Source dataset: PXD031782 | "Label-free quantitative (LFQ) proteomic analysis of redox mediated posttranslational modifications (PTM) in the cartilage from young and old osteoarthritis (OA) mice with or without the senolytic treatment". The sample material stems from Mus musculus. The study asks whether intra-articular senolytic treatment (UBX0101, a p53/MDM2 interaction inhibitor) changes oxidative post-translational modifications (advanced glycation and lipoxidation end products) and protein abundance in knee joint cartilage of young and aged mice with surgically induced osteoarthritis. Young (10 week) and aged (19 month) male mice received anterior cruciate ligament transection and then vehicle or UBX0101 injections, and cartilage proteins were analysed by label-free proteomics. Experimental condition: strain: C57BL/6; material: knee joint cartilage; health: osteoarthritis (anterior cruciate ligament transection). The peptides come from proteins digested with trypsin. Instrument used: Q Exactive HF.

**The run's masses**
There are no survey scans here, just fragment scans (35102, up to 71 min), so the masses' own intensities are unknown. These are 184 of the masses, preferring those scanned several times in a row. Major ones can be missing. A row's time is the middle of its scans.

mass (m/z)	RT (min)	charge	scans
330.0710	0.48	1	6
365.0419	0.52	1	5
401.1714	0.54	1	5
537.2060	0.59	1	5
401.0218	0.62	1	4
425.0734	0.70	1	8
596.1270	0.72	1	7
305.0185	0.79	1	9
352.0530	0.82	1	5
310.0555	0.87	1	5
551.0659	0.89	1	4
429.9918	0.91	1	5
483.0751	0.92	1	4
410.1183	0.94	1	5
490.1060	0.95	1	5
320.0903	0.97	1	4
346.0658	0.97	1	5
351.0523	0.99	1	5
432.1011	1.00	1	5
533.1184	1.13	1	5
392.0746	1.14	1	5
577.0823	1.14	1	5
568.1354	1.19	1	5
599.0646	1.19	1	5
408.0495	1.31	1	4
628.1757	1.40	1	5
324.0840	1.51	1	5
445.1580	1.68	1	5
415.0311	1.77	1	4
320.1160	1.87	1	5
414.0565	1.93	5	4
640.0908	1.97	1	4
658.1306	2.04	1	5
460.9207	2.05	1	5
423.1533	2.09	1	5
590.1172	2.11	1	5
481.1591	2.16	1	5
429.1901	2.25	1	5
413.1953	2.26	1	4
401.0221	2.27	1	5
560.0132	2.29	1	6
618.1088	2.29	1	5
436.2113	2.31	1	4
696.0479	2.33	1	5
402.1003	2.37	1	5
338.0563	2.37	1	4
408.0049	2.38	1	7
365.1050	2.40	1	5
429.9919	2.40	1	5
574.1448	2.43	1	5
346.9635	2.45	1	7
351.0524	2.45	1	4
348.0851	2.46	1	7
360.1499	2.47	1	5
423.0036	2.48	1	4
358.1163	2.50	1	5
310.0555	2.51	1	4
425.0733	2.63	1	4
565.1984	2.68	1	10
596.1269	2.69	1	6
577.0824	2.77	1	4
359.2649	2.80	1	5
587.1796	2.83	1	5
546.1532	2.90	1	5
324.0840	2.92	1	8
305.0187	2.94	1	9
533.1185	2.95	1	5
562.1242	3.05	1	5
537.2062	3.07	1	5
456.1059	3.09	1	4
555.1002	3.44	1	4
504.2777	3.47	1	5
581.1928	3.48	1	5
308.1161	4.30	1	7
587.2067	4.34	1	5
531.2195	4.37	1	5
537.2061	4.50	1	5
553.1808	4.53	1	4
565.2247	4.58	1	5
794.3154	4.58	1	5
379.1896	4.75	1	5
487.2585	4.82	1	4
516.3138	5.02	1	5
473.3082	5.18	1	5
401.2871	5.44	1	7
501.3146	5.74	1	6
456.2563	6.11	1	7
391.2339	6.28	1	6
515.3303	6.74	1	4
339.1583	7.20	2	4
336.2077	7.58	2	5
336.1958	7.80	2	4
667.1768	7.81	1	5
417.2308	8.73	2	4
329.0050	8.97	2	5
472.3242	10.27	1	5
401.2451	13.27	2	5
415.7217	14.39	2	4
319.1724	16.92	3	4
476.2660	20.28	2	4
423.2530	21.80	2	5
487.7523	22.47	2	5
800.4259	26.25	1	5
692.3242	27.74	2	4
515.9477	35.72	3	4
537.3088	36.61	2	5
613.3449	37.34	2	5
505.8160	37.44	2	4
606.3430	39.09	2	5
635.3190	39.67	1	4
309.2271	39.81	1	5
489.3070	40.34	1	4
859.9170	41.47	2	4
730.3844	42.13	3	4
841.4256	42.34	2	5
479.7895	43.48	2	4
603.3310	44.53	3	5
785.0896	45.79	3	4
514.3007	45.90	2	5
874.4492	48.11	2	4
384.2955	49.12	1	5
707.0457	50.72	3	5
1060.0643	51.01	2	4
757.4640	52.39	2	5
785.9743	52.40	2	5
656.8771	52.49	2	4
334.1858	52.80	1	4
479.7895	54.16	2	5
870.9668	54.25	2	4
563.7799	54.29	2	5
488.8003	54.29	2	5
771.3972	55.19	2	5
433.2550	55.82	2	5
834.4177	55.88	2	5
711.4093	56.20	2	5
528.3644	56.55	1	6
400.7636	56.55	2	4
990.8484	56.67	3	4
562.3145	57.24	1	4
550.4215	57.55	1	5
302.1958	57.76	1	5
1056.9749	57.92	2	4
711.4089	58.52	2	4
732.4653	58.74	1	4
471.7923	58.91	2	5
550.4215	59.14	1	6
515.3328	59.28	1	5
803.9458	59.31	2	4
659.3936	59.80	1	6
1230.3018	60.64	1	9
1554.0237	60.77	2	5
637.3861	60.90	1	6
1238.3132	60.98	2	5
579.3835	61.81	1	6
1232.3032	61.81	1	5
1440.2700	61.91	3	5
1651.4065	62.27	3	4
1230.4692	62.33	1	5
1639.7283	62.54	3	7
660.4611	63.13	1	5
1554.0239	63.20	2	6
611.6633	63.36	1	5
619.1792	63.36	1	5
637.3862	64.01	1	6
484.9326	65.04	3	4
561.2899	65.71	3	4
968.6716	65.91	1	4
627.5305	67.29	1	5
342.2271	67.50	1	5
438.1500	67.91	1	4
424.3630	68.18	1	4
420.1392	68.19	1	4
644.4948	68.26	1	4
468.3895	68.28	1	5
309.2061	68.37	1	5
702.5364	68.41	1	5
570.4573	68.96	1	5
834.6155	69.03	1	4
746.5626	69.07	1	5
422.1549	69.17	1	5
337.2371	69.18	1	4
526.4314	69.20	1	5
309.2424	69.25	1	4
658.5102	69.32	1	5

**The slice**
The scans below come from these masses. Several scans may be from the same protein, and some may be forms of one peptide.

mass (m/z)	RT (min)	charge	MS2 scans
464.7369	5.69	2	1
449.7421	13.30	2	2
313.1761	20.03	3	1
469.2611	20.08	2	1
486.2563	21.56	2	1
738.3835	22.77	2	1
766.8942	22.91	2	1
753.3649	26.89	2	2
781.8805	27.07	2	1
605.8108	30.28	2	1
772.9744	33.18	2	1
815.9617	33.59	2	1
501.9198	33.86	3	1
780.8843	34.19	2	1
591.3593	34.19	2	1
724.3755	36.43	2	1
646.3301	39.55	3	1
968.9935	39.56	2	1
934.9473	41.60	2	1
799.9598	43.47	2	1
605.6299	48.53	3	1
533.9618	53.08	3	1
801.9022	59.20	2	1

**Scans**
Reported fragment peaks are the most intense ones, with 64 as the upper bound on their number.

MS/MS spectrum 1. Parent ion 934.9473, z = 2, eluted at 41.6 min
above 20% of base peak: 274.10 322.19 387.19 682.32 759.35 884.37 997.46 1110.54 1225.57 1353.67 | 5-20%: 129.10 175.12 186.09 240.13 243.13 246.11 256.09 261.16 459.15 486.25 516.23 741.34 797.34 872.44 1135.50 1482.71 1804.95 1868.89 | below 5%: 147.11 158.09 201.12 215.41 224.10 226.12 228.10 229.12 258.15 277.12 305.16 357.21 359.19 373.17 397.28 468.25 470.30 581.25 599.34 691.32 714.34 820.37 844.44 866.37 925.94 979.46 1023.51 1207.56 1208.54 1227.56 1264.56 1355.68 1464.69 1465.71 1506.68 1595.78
What it could be:
  [+57.0215]-TDLEKDIISDTSGDFR, 75%
From: Annexin A2 (Anxa2, P07356), if the peptide is right
Identified fragments: 158.09 y1-NH3 | 175.12 y1 | 201.12 internal-IS | 229.12 internal-DL | 240.13 internal-EK-H2O | 243.13 internal-LE | 246.11 a2 | 256.09 b2-H2O | 258.15 internal-EK | 274.10 b2 | 305.16 y2-NH3 | 322.19 y2 | 357.21 internal-KDI | 359.19 a3 | 373.17 internal-EKD | 387.19 b3 | 470.30 internal-KDII | 486.25 internal-DLEK | 516.23 b4 | 682.32 y6 | 741.34 b6-H2O | 759.35 b6 | 797.34 y7 | 844.44 a7 | 866.37 y8-H2O | 872.44 b7 | 884.37 y8 | 925.94 prec-H2O^2 | 979.46 y9-H2O | 997.46 y9 | 1110.54 y10 | 1207.56 y11-H2O | 1208.54 y11-NH3 | 1225.57 y11 | 1353.67 y12 | 1464.69 y13-H2O | 1482.71 y13 | 1595.78 y14 | 1868.89 prec

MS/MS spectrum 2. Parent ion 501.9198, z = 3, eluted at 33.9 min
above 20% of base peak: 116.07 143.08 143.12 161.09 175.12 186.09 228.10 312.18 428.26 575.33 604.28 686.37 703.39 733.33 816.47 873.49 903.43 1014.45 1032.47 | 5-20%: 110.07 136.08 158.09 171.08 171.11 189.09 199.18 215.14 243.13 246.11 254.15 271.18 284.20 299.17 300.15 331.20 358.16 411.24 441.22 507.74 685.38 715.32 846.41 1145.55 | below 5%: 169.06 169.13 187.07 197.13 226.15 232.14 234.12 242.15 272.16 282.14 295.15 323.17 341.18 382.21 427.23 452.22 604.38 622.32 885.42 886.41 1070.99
What it could be:
  STGLIEGLEYEHR, 99%
From: Titin (Ttn, A2ASS6)
Identified fragments: 110.07 Imm-H | 136.08 Imm-Y | 143.12 internal-GL-CO | 158.09 y1-NH3 | 161.09 a2 | 169.06 internal-EG-H2O | 171.08 b2-H2O | 171.11 internal-GL | 175.12 y1 | 187.07 internal-EG | 189.09 b2 | 215.14 internal-IE-CO | 228.10 b3-H2O | 243.13 internal-IE | 246.11 b3 | 254.15 internal-TGL-H2O | 272.16 internal-TGL | 282.14 internal-IEG-H2O | 284.20 internal-GLI | 295.15 y2-NH3 | 300.15 internal-IEG | 312.18 y2 | 341.18 b4-H2O | 358.16 y5-H2O^2 | 441.22 y3 | 452.22 y7^2 | 507.74 y8-H2O^2 | 604.28 y4 | 715.32 y5-H2O | 733.33 y5 | 846.41 y6 | 885.42 y7-H2O | 886.41 y7-NH3 | 903.43 y7 | 1032.47 y8 | 1145.55 y9

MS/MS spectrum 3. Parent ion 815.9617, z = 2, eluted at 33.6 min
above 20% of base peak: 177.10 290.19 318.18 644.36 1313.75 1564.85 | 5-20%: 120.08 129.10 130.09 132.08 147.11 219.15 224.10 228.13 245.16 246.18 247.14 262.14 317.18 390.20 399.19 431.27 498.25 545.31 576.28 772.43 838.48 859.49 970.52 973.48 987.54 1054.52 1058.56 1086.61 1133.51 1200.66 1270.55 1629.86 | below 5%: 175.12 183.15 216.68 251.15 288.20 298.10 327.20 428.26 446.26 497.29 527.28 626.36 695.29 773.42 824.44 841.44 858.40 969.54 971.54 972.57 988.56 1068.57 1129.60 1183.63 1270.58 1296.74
What it could be:
  [+57.0215]-FILNVQSKPTAEVK, 70%
From: Titin (Ttn, A2ASS6), if the peptide is right
Identified fragments: 120.08 Imm-F | 129.10 y1-H2O | 130.09 y1-NH3 | 147.11 y1 | 177.10 a1 | 228.13 internal-LN | 246.18 y2 | 290.19 a2 | 318.18 b2 | 327.20 internal-LNV | 399.19 internal-PTAE | 431.27 b3 | 446.26 y4 | 498.25 internal-PTAEV | 545.31 b4 | 626.36 b5-H2O | 772.43 b6 | 859.49 y8 | 1086.61 y10 | 1183.63 y11-NH3 | 1200.66 y11 | 1313.75 y12

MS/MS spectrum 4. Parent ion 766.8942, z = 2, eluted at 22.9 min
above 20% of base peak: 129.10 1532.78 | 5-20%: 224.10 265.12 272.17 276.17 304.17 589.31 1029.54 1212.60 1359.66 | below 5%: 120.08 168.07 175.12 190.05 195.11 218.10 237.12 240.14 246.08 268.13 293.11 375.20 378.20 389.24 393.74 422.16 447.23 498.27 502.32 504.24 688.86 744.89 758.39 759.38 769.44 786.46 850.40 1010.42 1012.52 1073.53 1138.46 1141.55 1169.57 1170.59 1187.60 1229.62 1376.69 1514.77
What it could be:
  [+57.0215]-VFAENETGLSRPR, 85%
From: Titin (Ttn, A2ASS6)
Identified fragments: 120.08 Imm-F | 129.10 a1 | 175.12 y1 | 272.17 y2 | 276.17 a2 | 304.17 b2 | 375.20 b3 | 393.74 y7^2 | 498.27 y4-NH3 | 504.24 b4 | 688.86 y12^2 | 758.39 prec-NH3^2 | 769.44 y7-NH3 | 786.46 y7 | 1012.52 y9-NH3 | 1029.54 y9 | 1141.55 y10-NH3 | 1212.60 y11-NH3 | 1229.62 y11 | 1359.66 y12-NH3 | 1376.69 y12 | 1532.78 prec

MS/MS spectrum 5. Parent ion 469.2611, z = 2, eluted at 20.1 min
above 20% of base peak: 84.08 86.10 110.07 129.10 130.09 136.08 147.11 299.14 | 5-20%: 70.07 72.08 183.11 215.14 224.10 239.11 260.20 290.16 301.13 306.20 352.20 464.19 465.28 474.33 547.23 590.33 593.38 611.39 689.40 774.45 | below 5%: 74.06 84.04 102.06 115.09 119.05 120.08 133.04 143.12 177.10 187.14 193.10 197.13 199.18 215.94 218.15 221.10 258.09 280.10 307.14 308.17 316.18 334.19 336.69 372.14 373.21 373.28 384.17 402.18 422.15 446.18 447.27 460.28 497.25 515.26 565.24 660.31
What it could be:
  YYHTLIK, 99%
From: Titin (Ttn, A2ASS6)
Identified fragments: 74.06 Imm-T | 84.08 Imm-K-NH3 | 86.10 Imm-L/I | 110.07 Imm-H | 129.10 y1-H2O | 130.09 y1-NH3 | 136.08 Imm-Y | 147.11 y1 | 187.14 internal-TL-CO | 197.13 internal-TL-H2O | 215.14 internal-TL | 221.10 internal-HT-H2O | 239.11 internal-HT | 260.20 y2 | 299.14 a2 | 301.13 internal-YH | 306.20 y5^2 | 334.19 internal-HTL-H2O | 352.20 internal-HTL | 373.28 y3 | 384.17 internal-YHT-H2O | 402.18 internal-YHT | 446.18 b3-H2O | 464.19 b3 | 465.28 internal-HTLI | 474.33 y4 | 515.26 internal-YHTL | 547.23 b4-H2O | 565.24 b4 | 593.38 y5-H2O | 611.39 y5 | 660.31 b5-H2O | 774.45 y6

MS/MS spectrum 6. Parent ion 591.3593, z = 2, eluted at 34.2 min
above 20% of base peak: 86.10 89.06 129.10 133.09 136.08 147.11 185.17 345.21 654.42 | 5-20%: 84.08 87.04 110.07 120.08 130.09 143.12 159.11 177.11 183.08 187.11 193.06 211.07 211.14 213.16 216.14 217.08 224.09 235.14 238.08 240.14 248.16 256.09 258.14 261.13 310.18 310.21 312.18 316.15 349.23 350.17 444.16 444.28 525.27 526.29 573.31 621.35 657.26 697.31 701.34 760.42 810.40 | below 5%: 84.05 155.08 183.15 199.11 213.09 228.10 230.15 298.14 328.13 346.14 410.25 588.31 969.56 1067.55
What it could be:
  LVSEVPLVPTK, 99%
From: Titin (Ttn, A2ASS6)
Identified fragments: 84.05 Imm-E-H2O | 84.08 Imm-K-NH3 | 86.10 Imm-L/I | 129.10 y1-H2O | 130.09 y1-NH3 | 147.11 y1 | 185.17 a2 | 213.16 b2 | 230.15 y2-H2O | 248.16 y2 | 298.14 internal-VSE-H2O | 310.21 internal-VPL | 316.15 internal-VSE | 345.21 y3 | 444.28 y4 | 654.42 y6 | 969.56 y9

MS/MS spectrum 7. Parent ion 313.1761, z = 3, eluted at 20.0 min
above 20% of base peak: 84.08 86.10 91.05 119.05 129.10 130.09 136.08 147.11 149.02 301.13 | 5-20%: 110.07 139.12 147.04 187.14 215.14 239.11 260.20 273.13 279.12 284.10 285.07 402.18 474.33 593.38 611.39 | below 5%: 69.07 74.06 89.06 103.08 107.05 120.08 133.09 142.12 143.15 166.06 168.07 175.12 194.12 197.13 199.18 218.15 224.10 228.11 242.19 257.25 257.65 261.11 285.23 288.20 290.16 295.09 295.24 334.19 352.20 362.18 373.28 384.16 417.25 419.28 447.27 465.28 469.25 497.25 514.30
Same neutral mass as scan 5, in a different charge state and at about the same time. The peaks in common include that scan's y1, y2, y3, y4 and y5.
What it could be:
  YYHTLIK, 99%
From: Titin (Ttn, A2ASS6)
Identified fragments: 74.06 y1^2 | 84.08 Imm-K-NH3 | 86.10 Imm-L/I | 110.07 Imm-H | 129.10 y1-H2O | 130.09 y1-NH3 | 136.08 Imm-Y | 147.11 y1 | 187.14 y3^2 | 197.13 internal-TL-H2O | 215.14 internal-TL | 239.11 internal-HT | 242.19 y2-H2O | 260.20 y2 | 273.13 internal-YH-CO | 301.13 internal-YH | 334.19 internal-HTL-H2O | 352.20 internal-HTL | 373.28 y3 | 384.16 internal-YHT-H2O | 402.18 internal-YHT | 465.28 internal-HTLI | 474.33 y4 | 593.38 y5-H2O | 611.39 y5

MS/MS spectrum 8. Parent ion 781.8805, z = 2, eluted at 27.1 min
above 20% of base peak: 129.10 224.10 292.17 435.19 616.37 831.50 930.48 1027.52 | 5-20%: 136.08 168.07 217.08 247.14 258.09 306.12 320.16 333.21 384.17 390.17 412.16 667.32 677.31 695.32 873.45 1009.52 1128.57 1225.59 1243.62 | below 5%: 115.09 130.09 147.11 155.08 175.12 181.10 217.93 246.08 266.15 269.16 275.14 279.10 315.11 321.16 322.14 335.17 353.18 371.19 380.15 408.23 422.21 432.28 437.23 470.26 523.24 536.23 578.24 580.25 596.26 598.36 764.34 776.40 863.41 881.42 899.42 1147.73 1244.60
What it could be:
  [+57.0215]-VYDTPGPC[+57.0215]PSVSVK, 70%
From: Titin (Ttn, A2ASS6), if the peptide is right
Identified fragments: 129.10 a1 | 130.09 y1-NH3 | 136.08 Imm-Y | 147.11 y1 | 155.08 internal-PG | 217.08 internal-DT | 258.09 internal-PC[+57.0215] | 279.10 internal-YD | 292.17 a2 | 315.11 internal-GPC[+57.0215] | 320.16 b2 | 333.21 y3 | 353.18 internal-TPGP | 371.19 internal-PSVS | 380.15 internal-YDT | 412.16 internal-PGPC[+57.0215] | 432.28 y4 | 435.19 b3 | 437.23 y8^2 | 470.26 internal-PSVSV | 536.23 b4 | 598.36 y6-H2O | 616.37 y6 | 695.32 y13-NH3^2 | 776.40 y7 | 873.45 y8 | 930.48 y9 | 1009.52 y10-H2O | 1027.52 y10 | 1128.57 y11 | 1225.59 y12-H2O

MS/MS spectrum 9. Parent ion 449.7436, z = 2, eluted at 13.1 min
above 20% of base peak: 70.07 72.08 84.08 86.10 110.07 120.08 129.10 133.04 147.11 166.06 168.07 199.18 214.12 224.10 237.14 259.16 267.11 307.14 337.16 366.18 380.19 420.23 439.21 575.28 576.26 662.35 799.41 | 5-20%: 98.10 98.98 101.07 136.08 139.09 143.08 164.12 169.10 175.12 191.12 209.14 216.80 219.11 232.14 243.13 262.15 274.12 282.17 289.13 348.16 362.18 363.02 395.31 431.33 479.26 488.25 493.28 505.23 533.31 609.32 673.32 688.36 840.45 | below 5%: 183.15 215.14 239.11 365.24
What it could be:
  VHEILC[+57.0215]K, 99%
From: Annexin A2 (Anxa2, P07356)
Identified fragments: 72.08 Imm-V | 84.08 Imm-K-NH3 | 86.10 Imm-L/I | 110.07 Imm-H | 129.10 y1-H2O | 133.04 Imm-C(cam) | 147.11 y1 | 209.14 a2 | 237.14 b2 | 289.13 y2-H2O | 307.14 y2 | 362.18 internal-HEI-H2O | 366.18 b3 | 380.19 internal-HEI | 420.23 y3 | 479.26 b4 | 493.28 internal-HEIL | 533.31 y4 | 662.35 y5 | 799.41 y6

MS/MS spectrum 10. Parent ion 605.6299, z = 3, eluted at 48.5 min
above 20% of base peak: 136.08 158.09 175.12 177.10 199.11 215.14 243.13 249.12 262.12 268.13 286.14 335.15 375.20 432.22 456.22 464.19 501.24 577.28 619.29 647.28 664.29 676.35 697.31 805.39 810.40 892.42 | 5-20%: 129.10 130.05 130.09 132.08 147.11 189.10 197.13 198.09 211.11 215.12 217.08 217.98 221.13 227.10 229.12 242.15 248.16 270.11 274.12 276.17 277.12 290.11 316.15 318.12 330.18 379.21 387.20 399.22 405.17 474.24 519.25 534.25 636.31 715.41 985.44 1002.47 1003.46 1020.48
What it could be:
  [+57.0215]-FGIGSYLQSEVIEC[+57.0215]R, 75%
From: Titin (Ttn, A2ASS6), if the peptide is right
Identified fragments: 136.08 Imm-Y | 158.09 y1-NH3 | 175.12 y1 | 177.10 a1 | 211.11 internal-EV-H2O | 215.14 internal-IE-CO | 229.12 internal-EV | 242.15 internal-LQ | 243.13 internal-IE | 262.12 b2 | 316.15 internal-SEV | 318.12 y2-NH3 | 335.15 y2 | 375.20 b3 | 432.22 b4 | 464.19 y3 | 501.24 b5-H2O | 519.25 b5 | 577.28 y4 | 676.35 y5 | 805.39 y6 | 892.42 y7 | 1002.47 y8-H2O | 1003.46 y8-NH3 | 1020.48 y8

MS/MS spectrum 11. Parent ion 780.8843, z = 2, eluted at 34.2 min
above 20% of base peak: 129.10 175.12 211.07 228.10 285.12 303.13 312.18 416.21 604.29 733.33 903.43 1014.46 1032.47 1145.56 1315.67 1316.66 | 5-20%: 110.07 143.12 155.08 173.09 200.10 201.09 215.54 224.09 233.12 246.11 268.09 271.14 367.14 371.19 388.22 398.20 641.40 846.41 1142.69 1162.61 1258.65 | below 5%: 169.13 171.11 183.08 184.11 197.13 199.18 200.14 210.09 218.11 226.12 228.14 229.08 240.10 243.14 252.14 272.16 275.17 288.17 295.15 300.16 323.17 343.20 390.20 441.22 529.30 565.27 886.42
Against scan 2, the neutral mass is about 57.02 Da heavier. Recurring here: that scan's y2, y3, y4, y5, y6, y7, y8 and y9. Moved by the same mass: scan 2's b2 to 246.11, b3 to 303.13.
What it could be:
  [+57.0215]-STGLIEGLEYEHR, 75%
From: Titin (Ttn, A2ASS6), if the peptide is right
Identified fragments: 110.07 Imm-H | 143.12 internal-GL-CO | 171.11 internal-GL | 175.12 y1 | 218.11 a2 | 228.10 b2-H2O | 243.14 internal-IE | 246.11 b2 | 272.16 internal-TGL | 285.12 b3-H2O | 295.15 y2-NH3 | 300.16 internal-IEG | 303.13 b3 | 312.18 y2 | 388.22 a4 | 416.21 b4 | 441.22 y3 | 529.30 b5 | 604.29 y4 | 733.33 y5 | 846.41 y6 | 903.43 y7 | 1014.46 y8-H2O | 1032.47 y8 | 1145.56 y9 | 1258.65 y10 | 1315.67 y11

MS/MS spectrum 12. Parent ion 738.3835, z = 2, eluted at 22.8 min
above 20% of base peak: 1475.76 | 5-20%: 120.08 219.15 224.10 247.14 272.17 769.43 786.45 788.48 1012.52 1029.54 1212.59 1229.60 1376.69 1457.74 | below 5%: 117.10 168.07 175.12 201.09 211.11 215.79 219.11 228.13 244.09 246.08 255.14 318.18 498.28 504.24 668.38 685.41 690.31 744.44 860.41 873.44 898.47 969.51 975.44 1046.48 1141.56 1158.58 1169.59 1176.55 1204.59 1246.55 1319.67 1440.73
Compared with scan 4, the neutral mass is about 57.02 Da lighter. The peaks in common include scan 4's y1, y2, y7, y9 and y12. Shifted by that mass: scan 4's b2 to 247.14, b3 to 318.18.
What it could be:
  VFAENETGLSRPR, 99%
From: Titin (Ttn, A2ASS6)
Identified fragments: 120.08 Imm-F | 175.12 y1 | 201.09 internal-AE | 219.11 internal-FA | 219.15 a2 | 244.09 internal-EN | 247.14 b2 | 255.14 y2-NH3 | 272.17 y2 | 318.18 b3 | 498.28 y4-NH3 | 668.38 y6-NH3 | 685.41 y6 | 690.31 b6 | 769.43 y7-NH3 | 786.45 y7 | 898.47 y8-NH3 | 1012.52 y9-NH3 | 1029.54 y9 | 1141.56 y10-NH3 | 1158.58 y10 | 1204.59 b11 | 1212.59 y11-NH3 | 1376.69 y12 | 1475.76 prec

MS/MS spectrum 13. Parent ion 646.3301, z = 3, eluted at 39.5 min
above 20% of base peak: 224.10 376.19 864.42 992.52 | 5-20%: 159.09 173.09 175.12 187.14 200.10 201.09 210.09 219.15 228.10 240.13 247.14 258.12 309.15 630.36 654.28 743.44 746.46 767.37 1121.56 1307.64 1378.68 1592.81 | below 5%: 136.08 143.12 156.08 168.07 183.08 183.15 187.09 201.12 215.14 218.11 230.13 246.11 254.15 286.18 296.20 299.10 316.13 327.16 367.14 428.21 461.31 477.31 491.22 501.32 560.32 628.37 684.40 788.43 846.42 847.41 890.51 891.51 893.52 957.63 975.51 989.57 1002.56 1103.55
What it could be:
  [+57.0215]-STVTLAWEKPLYDGGSR, 70%
From: Titin (Ttn, A2ASS6), if the peptide is right
Identified fragments: 136.08 Imm-Y | 159.09 Imm-W | 175.12 y1 | 187.14 internal-TL-CO | 201.12 internal-TV | 215.14 internal-TL | 218.11 a2 | 228.10 b2-H2O | 230.13 internal-AW-CO | 246.11 b2 | 258.12 internal-AW | 286.18 internal-TLA | 316.13 internal-WE | 327.16 b3-H2O | 376.19 y4 | 428.21 b4-H2O | 491.22 y5 | 654.28 y6 | 767.37 y7 | 864.42 y8 | 992.52 y9 | 1103.55 y10-H2O | 1121.56 y10 | 1307.64 y11 | 1378.68 y12 | 1592.81 y14

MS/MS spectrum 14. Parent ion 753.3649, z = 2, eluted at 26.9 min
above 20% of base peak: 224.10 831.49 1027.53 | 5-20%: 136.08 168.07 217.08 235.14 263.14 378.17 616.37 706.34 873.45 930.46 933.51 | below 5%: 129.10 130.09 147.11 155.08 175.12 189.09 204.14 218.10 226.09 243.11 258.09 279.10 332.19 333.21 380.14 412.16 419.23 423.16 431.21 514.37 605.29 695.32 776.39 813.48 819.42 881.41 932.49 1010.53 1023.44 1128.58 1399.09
What it could be:
  VYDTPGPC[+57.0215]PSVSVK, 90%
From: Titin (Ttn, A2ASS6)
Identified fragments: 129.10 y1-H2O | 130.09 y1-NH3 | 136.08 Imm-Y | 147.11 y1 | 235.14 a2 | 263.14 b2 | 333.21 y3 | 378.17 b3 | 380.14 internal-YDT | 412.16 internal-PGPC[+57.0215] | 616.37 y6 | 695.32 y13-NH3^2 | 776.39 y7 | 873.45 y8 | 930.46 y9 | 1027.53 y10 | 1128.58 y11

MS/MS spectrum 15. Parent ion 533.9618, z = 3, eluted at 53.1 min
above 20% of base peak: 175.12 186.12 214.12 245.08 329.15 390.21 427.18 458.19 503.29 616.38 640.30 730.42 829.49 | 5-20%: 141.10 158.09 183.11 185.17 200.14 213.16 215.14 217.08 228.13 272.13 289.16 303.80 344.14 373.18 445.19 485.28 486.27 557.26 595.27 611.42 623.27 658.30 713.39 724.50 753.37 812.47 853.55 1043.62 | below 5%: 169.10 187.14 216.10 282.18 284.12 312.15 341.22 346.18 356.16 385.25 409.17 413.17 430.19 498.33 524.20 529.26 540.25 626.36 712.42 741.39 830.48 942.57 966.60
What it could be:
  [+57.0215]-GVDEVTIVNILTNR, 75%
From: Annexin A2 (Anxa2, P07356), if the peptide is right
Identified fragments: 158.09 y1-NH3 | 175.12 y1 | 185.17 internal-IV-CO | 186.12 a2 | 187.14 internal-TI-CO | 200.14 internal-NI-CO | 213.16 internal-IV | 214.12 b2 | 215.14 internal-TI | 216.10 internal-TN | 217.08 internal-DE-CO | 228.13 internal-NI | 245.08 internal-DE | 272.13 y2-NH3 | 289.16 y2 | 329.15 b3 | 341.22 internal-NIL | 344.14 internal-VDE | 373.18 y3-NH3 | 390.21 y3 | 430.19 a4 | 445.19 internal-DEVT | 458.19 b4 | 485.28 y4-H2O | 486.27 y4-NH3 | 503.29 y4 | 529.26 a5 | 557.26 b5 | 616.38 y5 | 640.30 b6-H2O | 658.30 b6 | 713.39 y6-NH3 | 730.42 y6 | 753.37 b7-H2O | 812.47 y7-NH3 | 829.49 y7 | 942.57 y8 | 1043.62 y9

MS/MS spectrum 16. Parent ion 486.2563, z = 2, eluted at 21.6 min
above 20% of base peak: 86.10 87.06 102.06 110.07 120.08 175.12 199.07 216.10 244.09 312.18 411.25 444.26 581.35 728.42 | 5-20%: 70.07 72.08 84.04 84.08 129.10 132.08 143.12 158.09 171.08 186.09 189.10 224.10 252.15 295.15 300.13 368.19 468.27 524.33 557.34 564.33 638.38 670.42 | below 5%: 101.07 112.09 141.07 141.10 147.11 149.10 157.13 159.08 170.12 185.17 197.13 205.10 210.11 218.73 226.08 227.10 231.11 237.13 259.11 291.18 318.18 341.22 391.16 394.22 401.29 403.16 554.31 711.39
What it could be:
  [+57.0215]-GEFGIVHR, 70%
From: Titin (Ttn, A2ASS6), if the peptide is right
Identified fragments: 72.08 Imm-V | 84.04 Imm-E-H2O | 86.10 Imm-L/I | 87.06 a1 | 102.06 Imm-E | 110.07 Imm-H | 112.09 Imm-R-NH3 | 120.08 Imm-F | 158.09 y1-NH3 | 175.12 y1 | 205.10 internal-FG | 216.10 a2 | 226.08 b2-H2O | 237.13 internal-VH | 244.09 b2 | 291.18 y5^2 | 295.15 y2-NH3 | 312.18 y2 | 318.18 internal-FGI | 391.16 b3 | 394.22 y3-NH3 | 411.25 y3 | 524.33 y4 | 564.33 y5-NH3 | 581.35 y5 | 711.39 y6-NH3 | 728.42 y6

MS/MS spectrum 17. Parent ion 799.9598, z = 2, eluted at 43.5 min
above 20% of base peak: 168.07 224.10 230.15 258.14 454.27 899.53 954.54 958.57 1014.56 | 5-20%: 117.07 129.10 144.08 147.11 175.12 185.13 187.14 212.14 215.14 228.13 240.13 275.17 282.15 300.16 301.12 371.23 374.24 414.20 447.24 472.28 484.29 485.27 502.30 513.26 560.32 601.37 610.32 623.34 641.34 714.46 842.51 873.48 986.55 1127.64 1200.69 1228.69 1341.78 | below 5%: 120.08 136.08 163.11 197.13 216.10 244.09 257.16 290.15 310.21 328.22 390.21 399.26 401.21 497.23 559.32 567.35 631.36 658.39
What it could be:
  [+57.0215]-SIITLDGGALVQVQK, 70%
From: Fatty acid-binding protein, adipocyte (Fabp4, P04117), if the peptide is right
Identified fragments: 117.07 a1 | 129.10 y1-H2O | 147.11 y1 | 185.13 internal-AL | 187.14 internal-IT-CO | 197.13 internal-IT-H2O | 215.14 internal-IT | 228.13 internal-VQ | 230.15 a2 | 240.13 b2-H2O | 257.16 y2-H2O | 258.14 b2 | 275.17 y2 | 301.12 internal-DGGA | 310.21 internal-IIT-H2O | 328.22 internal-IIT | 371.23 b3 | 374.24 y3 | 454.27 b4-H2O | 472.28 b4 | 484.29 y4-H2O | 485.27 y4-NH3 | 502.30 y4 | 567.35 b5-H2O | 601.37 y5 | 714.46 y6 | 842.51 y8 | 899.53 y9 | 1014.56 y10 | 1127.64 y11 | 1228.69 y12 | 1341.78 y13

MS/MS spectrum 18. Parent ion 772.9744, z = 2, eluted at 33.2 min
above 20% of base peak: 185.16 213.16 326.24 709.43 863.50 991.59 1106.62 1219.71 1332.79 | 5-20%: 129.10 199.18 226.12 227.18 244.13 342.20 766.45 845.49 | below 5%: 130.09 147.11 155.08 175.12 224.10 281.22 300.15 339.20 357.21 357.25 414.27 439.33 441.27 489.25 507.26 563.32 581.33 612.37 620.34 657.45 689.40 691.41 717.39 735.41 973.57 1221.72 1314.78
What it could be:
  VIILDKPGPPTGPIK, 99%
From: Titin (Ttn, A2ASS6)
Identified fragments: 129.10 y1-H2O | 130.09 y1-NH3 | 147.11 y1 | 155.08 internal-PG | 185.16 a2 | 199.18 internal-II-CO | 213.16 b2 | 227.18 internal-II | 244.13 internal-DK | 326.24 b3 | 342.20 internal-ILD | 357.21 internal-LDK | 414.27 y4 | 439.33 b4 | 507.26 internal-PGPPTG | 563.32 internal-PPTGPI | 612.37 y6 | 691.41 y7-H2O | 709.43 y7 | 766.45 y8 | 845.49 y9-H2O | 863.50 y9 | 991.59 y10 | 1106.62 y11 | 1219.71 y12 | 1314.78 y13-H2O | 1332.79 y13

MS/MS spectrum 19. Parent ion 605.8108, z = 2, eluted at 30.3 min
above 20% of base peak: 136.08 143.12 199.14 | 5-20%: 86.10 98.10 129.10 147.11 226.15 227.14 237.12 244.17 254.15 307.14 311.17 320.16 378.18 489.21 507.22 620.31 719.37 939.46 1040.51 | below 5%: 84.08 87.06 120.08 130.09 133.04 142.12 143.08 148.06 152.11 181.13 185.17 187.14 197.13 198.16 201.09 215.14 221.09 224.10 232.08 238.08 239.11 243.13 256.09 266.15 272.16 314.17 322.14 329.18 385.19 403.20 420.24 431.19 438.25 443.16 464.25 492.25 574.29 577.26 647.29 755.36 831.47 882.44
What it could be:
  [+57.0215]-LTGYVLEAC[+57.0215]K, 85%
From: Titin (Ttn, A2ASS6)
Identified fragments: 84.08 Imm-K-NH3 | 86.10 Imm-L/I | 129.10 y1-H2O | 130.09 y1-NH3 | 133.04 Imm-C(cam) | 136.08 Imm-Y | 143.12 a1 | 147.11 y1 | 201.09 internal-EA | 215.14 internal-LE-CO | 221.09 internal-GY | 232.08 internal-AC[+57.0215] | 243.13 internal-LE | 244.17 a2 | 254.15 b2-H2O | 272.16 b2 | 307.14 y2 | 311.17 b3-H2O | 314.17 internal-LEA | 320.16 internal-GYV | 322.14 internal-TGY | 329.18 b3 | 378.18 y3 | 464.25 a4 | 489.21 y4-H2O | 492.25 b4 | 507.22 y4 | 620.31 y5 | 719.37 y6 | 882.44 y7 | 939.46 y8 | 1040.51 y9

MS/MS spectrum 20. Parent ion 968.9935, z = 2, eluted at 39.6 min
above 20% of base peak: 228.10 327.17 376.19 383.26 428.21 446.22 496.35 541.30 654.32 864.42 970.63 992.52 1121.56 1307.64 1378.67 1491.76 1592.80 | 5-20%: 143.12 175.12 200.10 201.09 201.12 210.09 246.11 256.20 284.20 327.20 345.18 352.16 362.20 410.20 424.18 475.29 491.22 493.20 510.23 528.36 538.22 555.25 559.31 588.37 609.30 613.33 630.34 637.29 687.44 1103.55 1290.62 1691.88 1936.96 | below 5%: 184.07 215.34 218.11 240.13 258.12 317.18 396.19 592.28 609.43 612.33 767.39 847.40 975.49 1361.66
What it could be:
  [+57.0215]-STVTLAWEKPLYDGGSR, 65%
From: Titin (Ttn, A2ASS6), if the peptide is right
Identified fragments: 175.12 y1 | 201.12 internal-TV | 218.11 a2 | 228.10 b2-H2O | 246.11 b2 | 258.12 internal-AW | 327.17 b3-H2O | 345.18 b3 | 376.19 y4 | 428.21 b4-H2O | 446.22 b4 | 491.22 y5 | 541.30 b5-H2O | 559.31 b5 | 612.33 b6-H2O | 630.34 b6 | 654.32 y11^2 | 847.40 y8-NH3 | 864.42 y8 | 975.49 y9-NH3 | 992.52 y9 | 1103.55 y10-H2O | 1121.56 y10 | 1290.62 y11-NH3 | 1307.64 y11 | 1361.66 y12-NH3 | 1378.67 y12 | 1491.76 y13 | 1592.80 y14 | 1691.88 y15 | 1936.96 prec

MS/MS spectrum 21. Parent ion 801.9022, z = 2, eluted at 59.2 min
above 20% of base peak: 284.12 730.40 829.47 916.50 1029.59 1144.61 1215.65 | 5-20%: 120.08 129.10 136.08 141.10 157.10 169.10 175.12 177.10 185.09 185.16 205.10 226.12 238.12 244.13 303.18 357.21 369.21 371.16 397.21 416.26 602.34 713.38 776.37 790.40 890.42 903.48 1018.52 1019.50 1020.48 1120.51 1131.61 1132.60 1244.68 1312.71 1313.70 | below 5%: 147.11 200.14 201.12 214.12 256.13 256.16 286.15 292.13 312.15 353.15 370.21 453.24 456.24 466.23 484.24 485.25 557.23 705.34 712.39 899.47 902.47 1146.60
What it could be:
  [+43.0058]-IVNLTENAGYYFR, 75%
From: Titin (Ttn, A2ASS6), if the peptide is right
Identified fragments: 120.08 Imm-F | 129.10 a1 | 136.08 Imm-Y | 157.10 b1 | 175.12 y1 | 256.16 b2 | 370.21 b3 | 485.25 y3 | 705.34 y5 | 713.38 b6 | 776.37 y6 | 890.42 y7 | 1120.51 y9

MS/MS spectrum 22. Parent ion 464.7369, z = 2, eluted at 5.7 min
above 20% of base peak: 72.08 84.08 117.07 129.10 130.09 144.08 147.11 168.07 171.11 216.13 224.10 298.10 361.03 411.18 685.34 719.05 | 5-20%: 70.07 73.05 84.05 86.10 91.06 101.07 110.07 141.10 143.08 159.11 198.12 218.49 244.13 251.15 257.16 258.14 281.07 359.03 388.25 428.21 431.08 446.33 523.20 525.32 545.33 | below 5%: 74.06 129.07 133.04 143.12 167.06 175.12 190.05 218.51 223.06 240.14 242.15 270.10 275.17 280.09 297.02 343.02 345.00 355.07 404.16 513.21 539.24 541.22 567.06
What it could be:
  [+57.0215]-SVC[+57.0215]HLQK, 65%
From: Annexin A2 (Anxa2, P07356), if the peptide is right
Identified fragments: 72.08 Imm-V | 84.05 Imm-Q-NH3 | 84.08 Imm-K-NH3 | 86.10 Imm-L/I | 101.07 Imm-Q | 110.07 Imm-H | 117.07 a1 | 129.10 y1-H2O | 130.09 y1-NH3 | 133.04 Imm-C(cam) | 147.11 y1 | 216.13 a2 | 244.13 b2 | 257.16 y2-H2O | 258.14 y2-NH3 | 275.17 y2 | 388.25 y3 | 404.16 b3 | 411.18 internal-C[+57.0215]HL | 523.20 b4-H2O | 525.32 y4 | 539.24 internal-C[+57.0215]HLQ | 541.22 b4 | 685.34 y5

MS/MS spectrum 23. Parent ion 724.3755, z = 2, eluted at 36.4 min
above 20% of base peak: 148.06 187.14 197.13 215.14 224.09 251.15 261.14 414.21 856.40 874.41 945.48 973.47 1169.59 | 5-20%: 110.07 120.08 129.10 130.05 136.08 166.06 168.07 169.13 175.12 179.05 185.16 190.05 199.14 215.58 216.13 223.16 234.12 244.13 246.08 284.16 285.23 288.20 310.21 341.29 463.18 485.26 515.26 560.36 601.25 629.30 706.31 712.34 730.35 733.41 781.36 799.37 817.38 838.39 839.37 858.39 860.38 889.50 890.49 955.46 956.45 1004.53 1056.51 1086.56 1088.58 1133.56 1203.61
What it could be:
  IHYTNTSGVLTLE, 99%
From: Titin (Ttn, A2ASS6)
Identified fragments: 110.07 Imm-H | 130.05 y1-H2O | 136.08 Imm-Y | 148.06 y1 | 187.14 internal-LT-CO | 197.13 internal-LT-H2O | 215.14 internal-LT | 223.16 a2 | 244.13 internal-SGV | 251.15 b2 | 261.14 y2 | 414.21 b3 | 515.26 b4 | 629.30 b5 | 712.34 b6-H2O | 730.35 b6 | 799.37 b7-H2O | 817.38 b7 | 856.40 b8-H2O | 874.41 b8 | 945.48 a9 | 955.46 b9-H2O | 956.45 b9-NH3 | 973.47 b9 | 1086.56 b10 | 1169.59 b11-H2O

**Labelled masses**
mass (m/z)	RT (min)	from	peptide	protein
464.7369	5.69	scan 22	[+57.0215]-SVC[+57.0215]HLQK (uncertain)	Anxa2, if the peptide is right
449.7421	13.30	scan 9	VHEILC[+57.0215]K	Anxa2
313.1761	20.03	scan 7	YYHTLIK	Ttn
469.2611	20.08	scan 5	YYHTLIK	Ttn
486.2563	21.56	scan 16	[+57.0215]-GEFGIVHR (uncertain)	Ttn, if the peptide is right
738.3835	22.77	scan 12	VFAENETGLSRPR	Ttn
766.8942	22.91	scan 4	[+57.0215]-VFAENETGLSRPR	Ttn
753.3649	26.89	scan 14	VYDTPGPC[+57.0215]PSVSVK	Ttn
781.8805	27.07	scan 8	[+57.0215]-VYDTPGPC[+57.0215]PSVSVK (uncertain)	Ttn, if the peptide is right
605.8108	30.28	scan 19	[+57.0215]-LTGYVLEAC[+57.0215]K	Ttn
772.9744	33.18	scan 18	VIILDKPGPPTGPIK	Ttn
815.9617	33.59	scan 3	[+57.0215]-FILNVQSKPTAEVK (uncertain)	Ttn, if the peptide is right
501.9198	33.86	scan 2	STGLIEGLEYEHR	Ttn
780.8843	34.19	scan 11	[+57.0215]-STGLIEGLEYEHR (uncertain)	Ttn, if the peptide is right
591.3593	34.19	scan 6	LVSEVPLVPTK	Ttn
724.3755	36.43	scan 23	IHYTNTSGVLTLE	Ttn
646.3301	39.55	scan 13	[+57.0215]-STVTLAWEKPLYDGGSR (uncertain)	Ttn, if the peptide is right
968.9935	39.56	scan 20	[+57.0215]-STVTLAWEKPLYDGGSR (uncertain)	Ttn, if the peptide is right
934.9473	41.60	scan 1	[+57.0215]-TDLEKDIISDTSGDFR (uncertain)	Anxa2, if the peptide is right
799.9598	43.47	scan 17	[+57.0215]-SIITLDGGALVQVQK (uncertain)	Fabp4, if the peptide is right
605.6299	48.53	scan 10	[+57.0215]-FGIGSYLQSEVIEC[+57.0215]R (uncertain)	Ttn, if the peptide is right
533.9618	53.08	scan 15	[+57.0215]-GVDEVTIVNILTNR (uncertain)	Anxa2, if the peptide is right
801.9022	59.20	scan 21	[+43.0058]-IVNLTENAGYYFR (uncertain)	Ttn, if the peptide is right

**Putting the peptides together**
- Scans 2, 4, 5, 6, 7, 12, 14, 18, 19 and 23: 8 peptides of Titin (Ttn, A2ASS6). These scans cover residues 31323-31336, 31419-31429, 31455-31464, 31615-31629, 31782-31794, 32294-32306, 33314-33320 and 34209-34221 of its 35213 residues. Scans 3, 8, 10, 11, 13, 16, 20 and 21 may belong here too.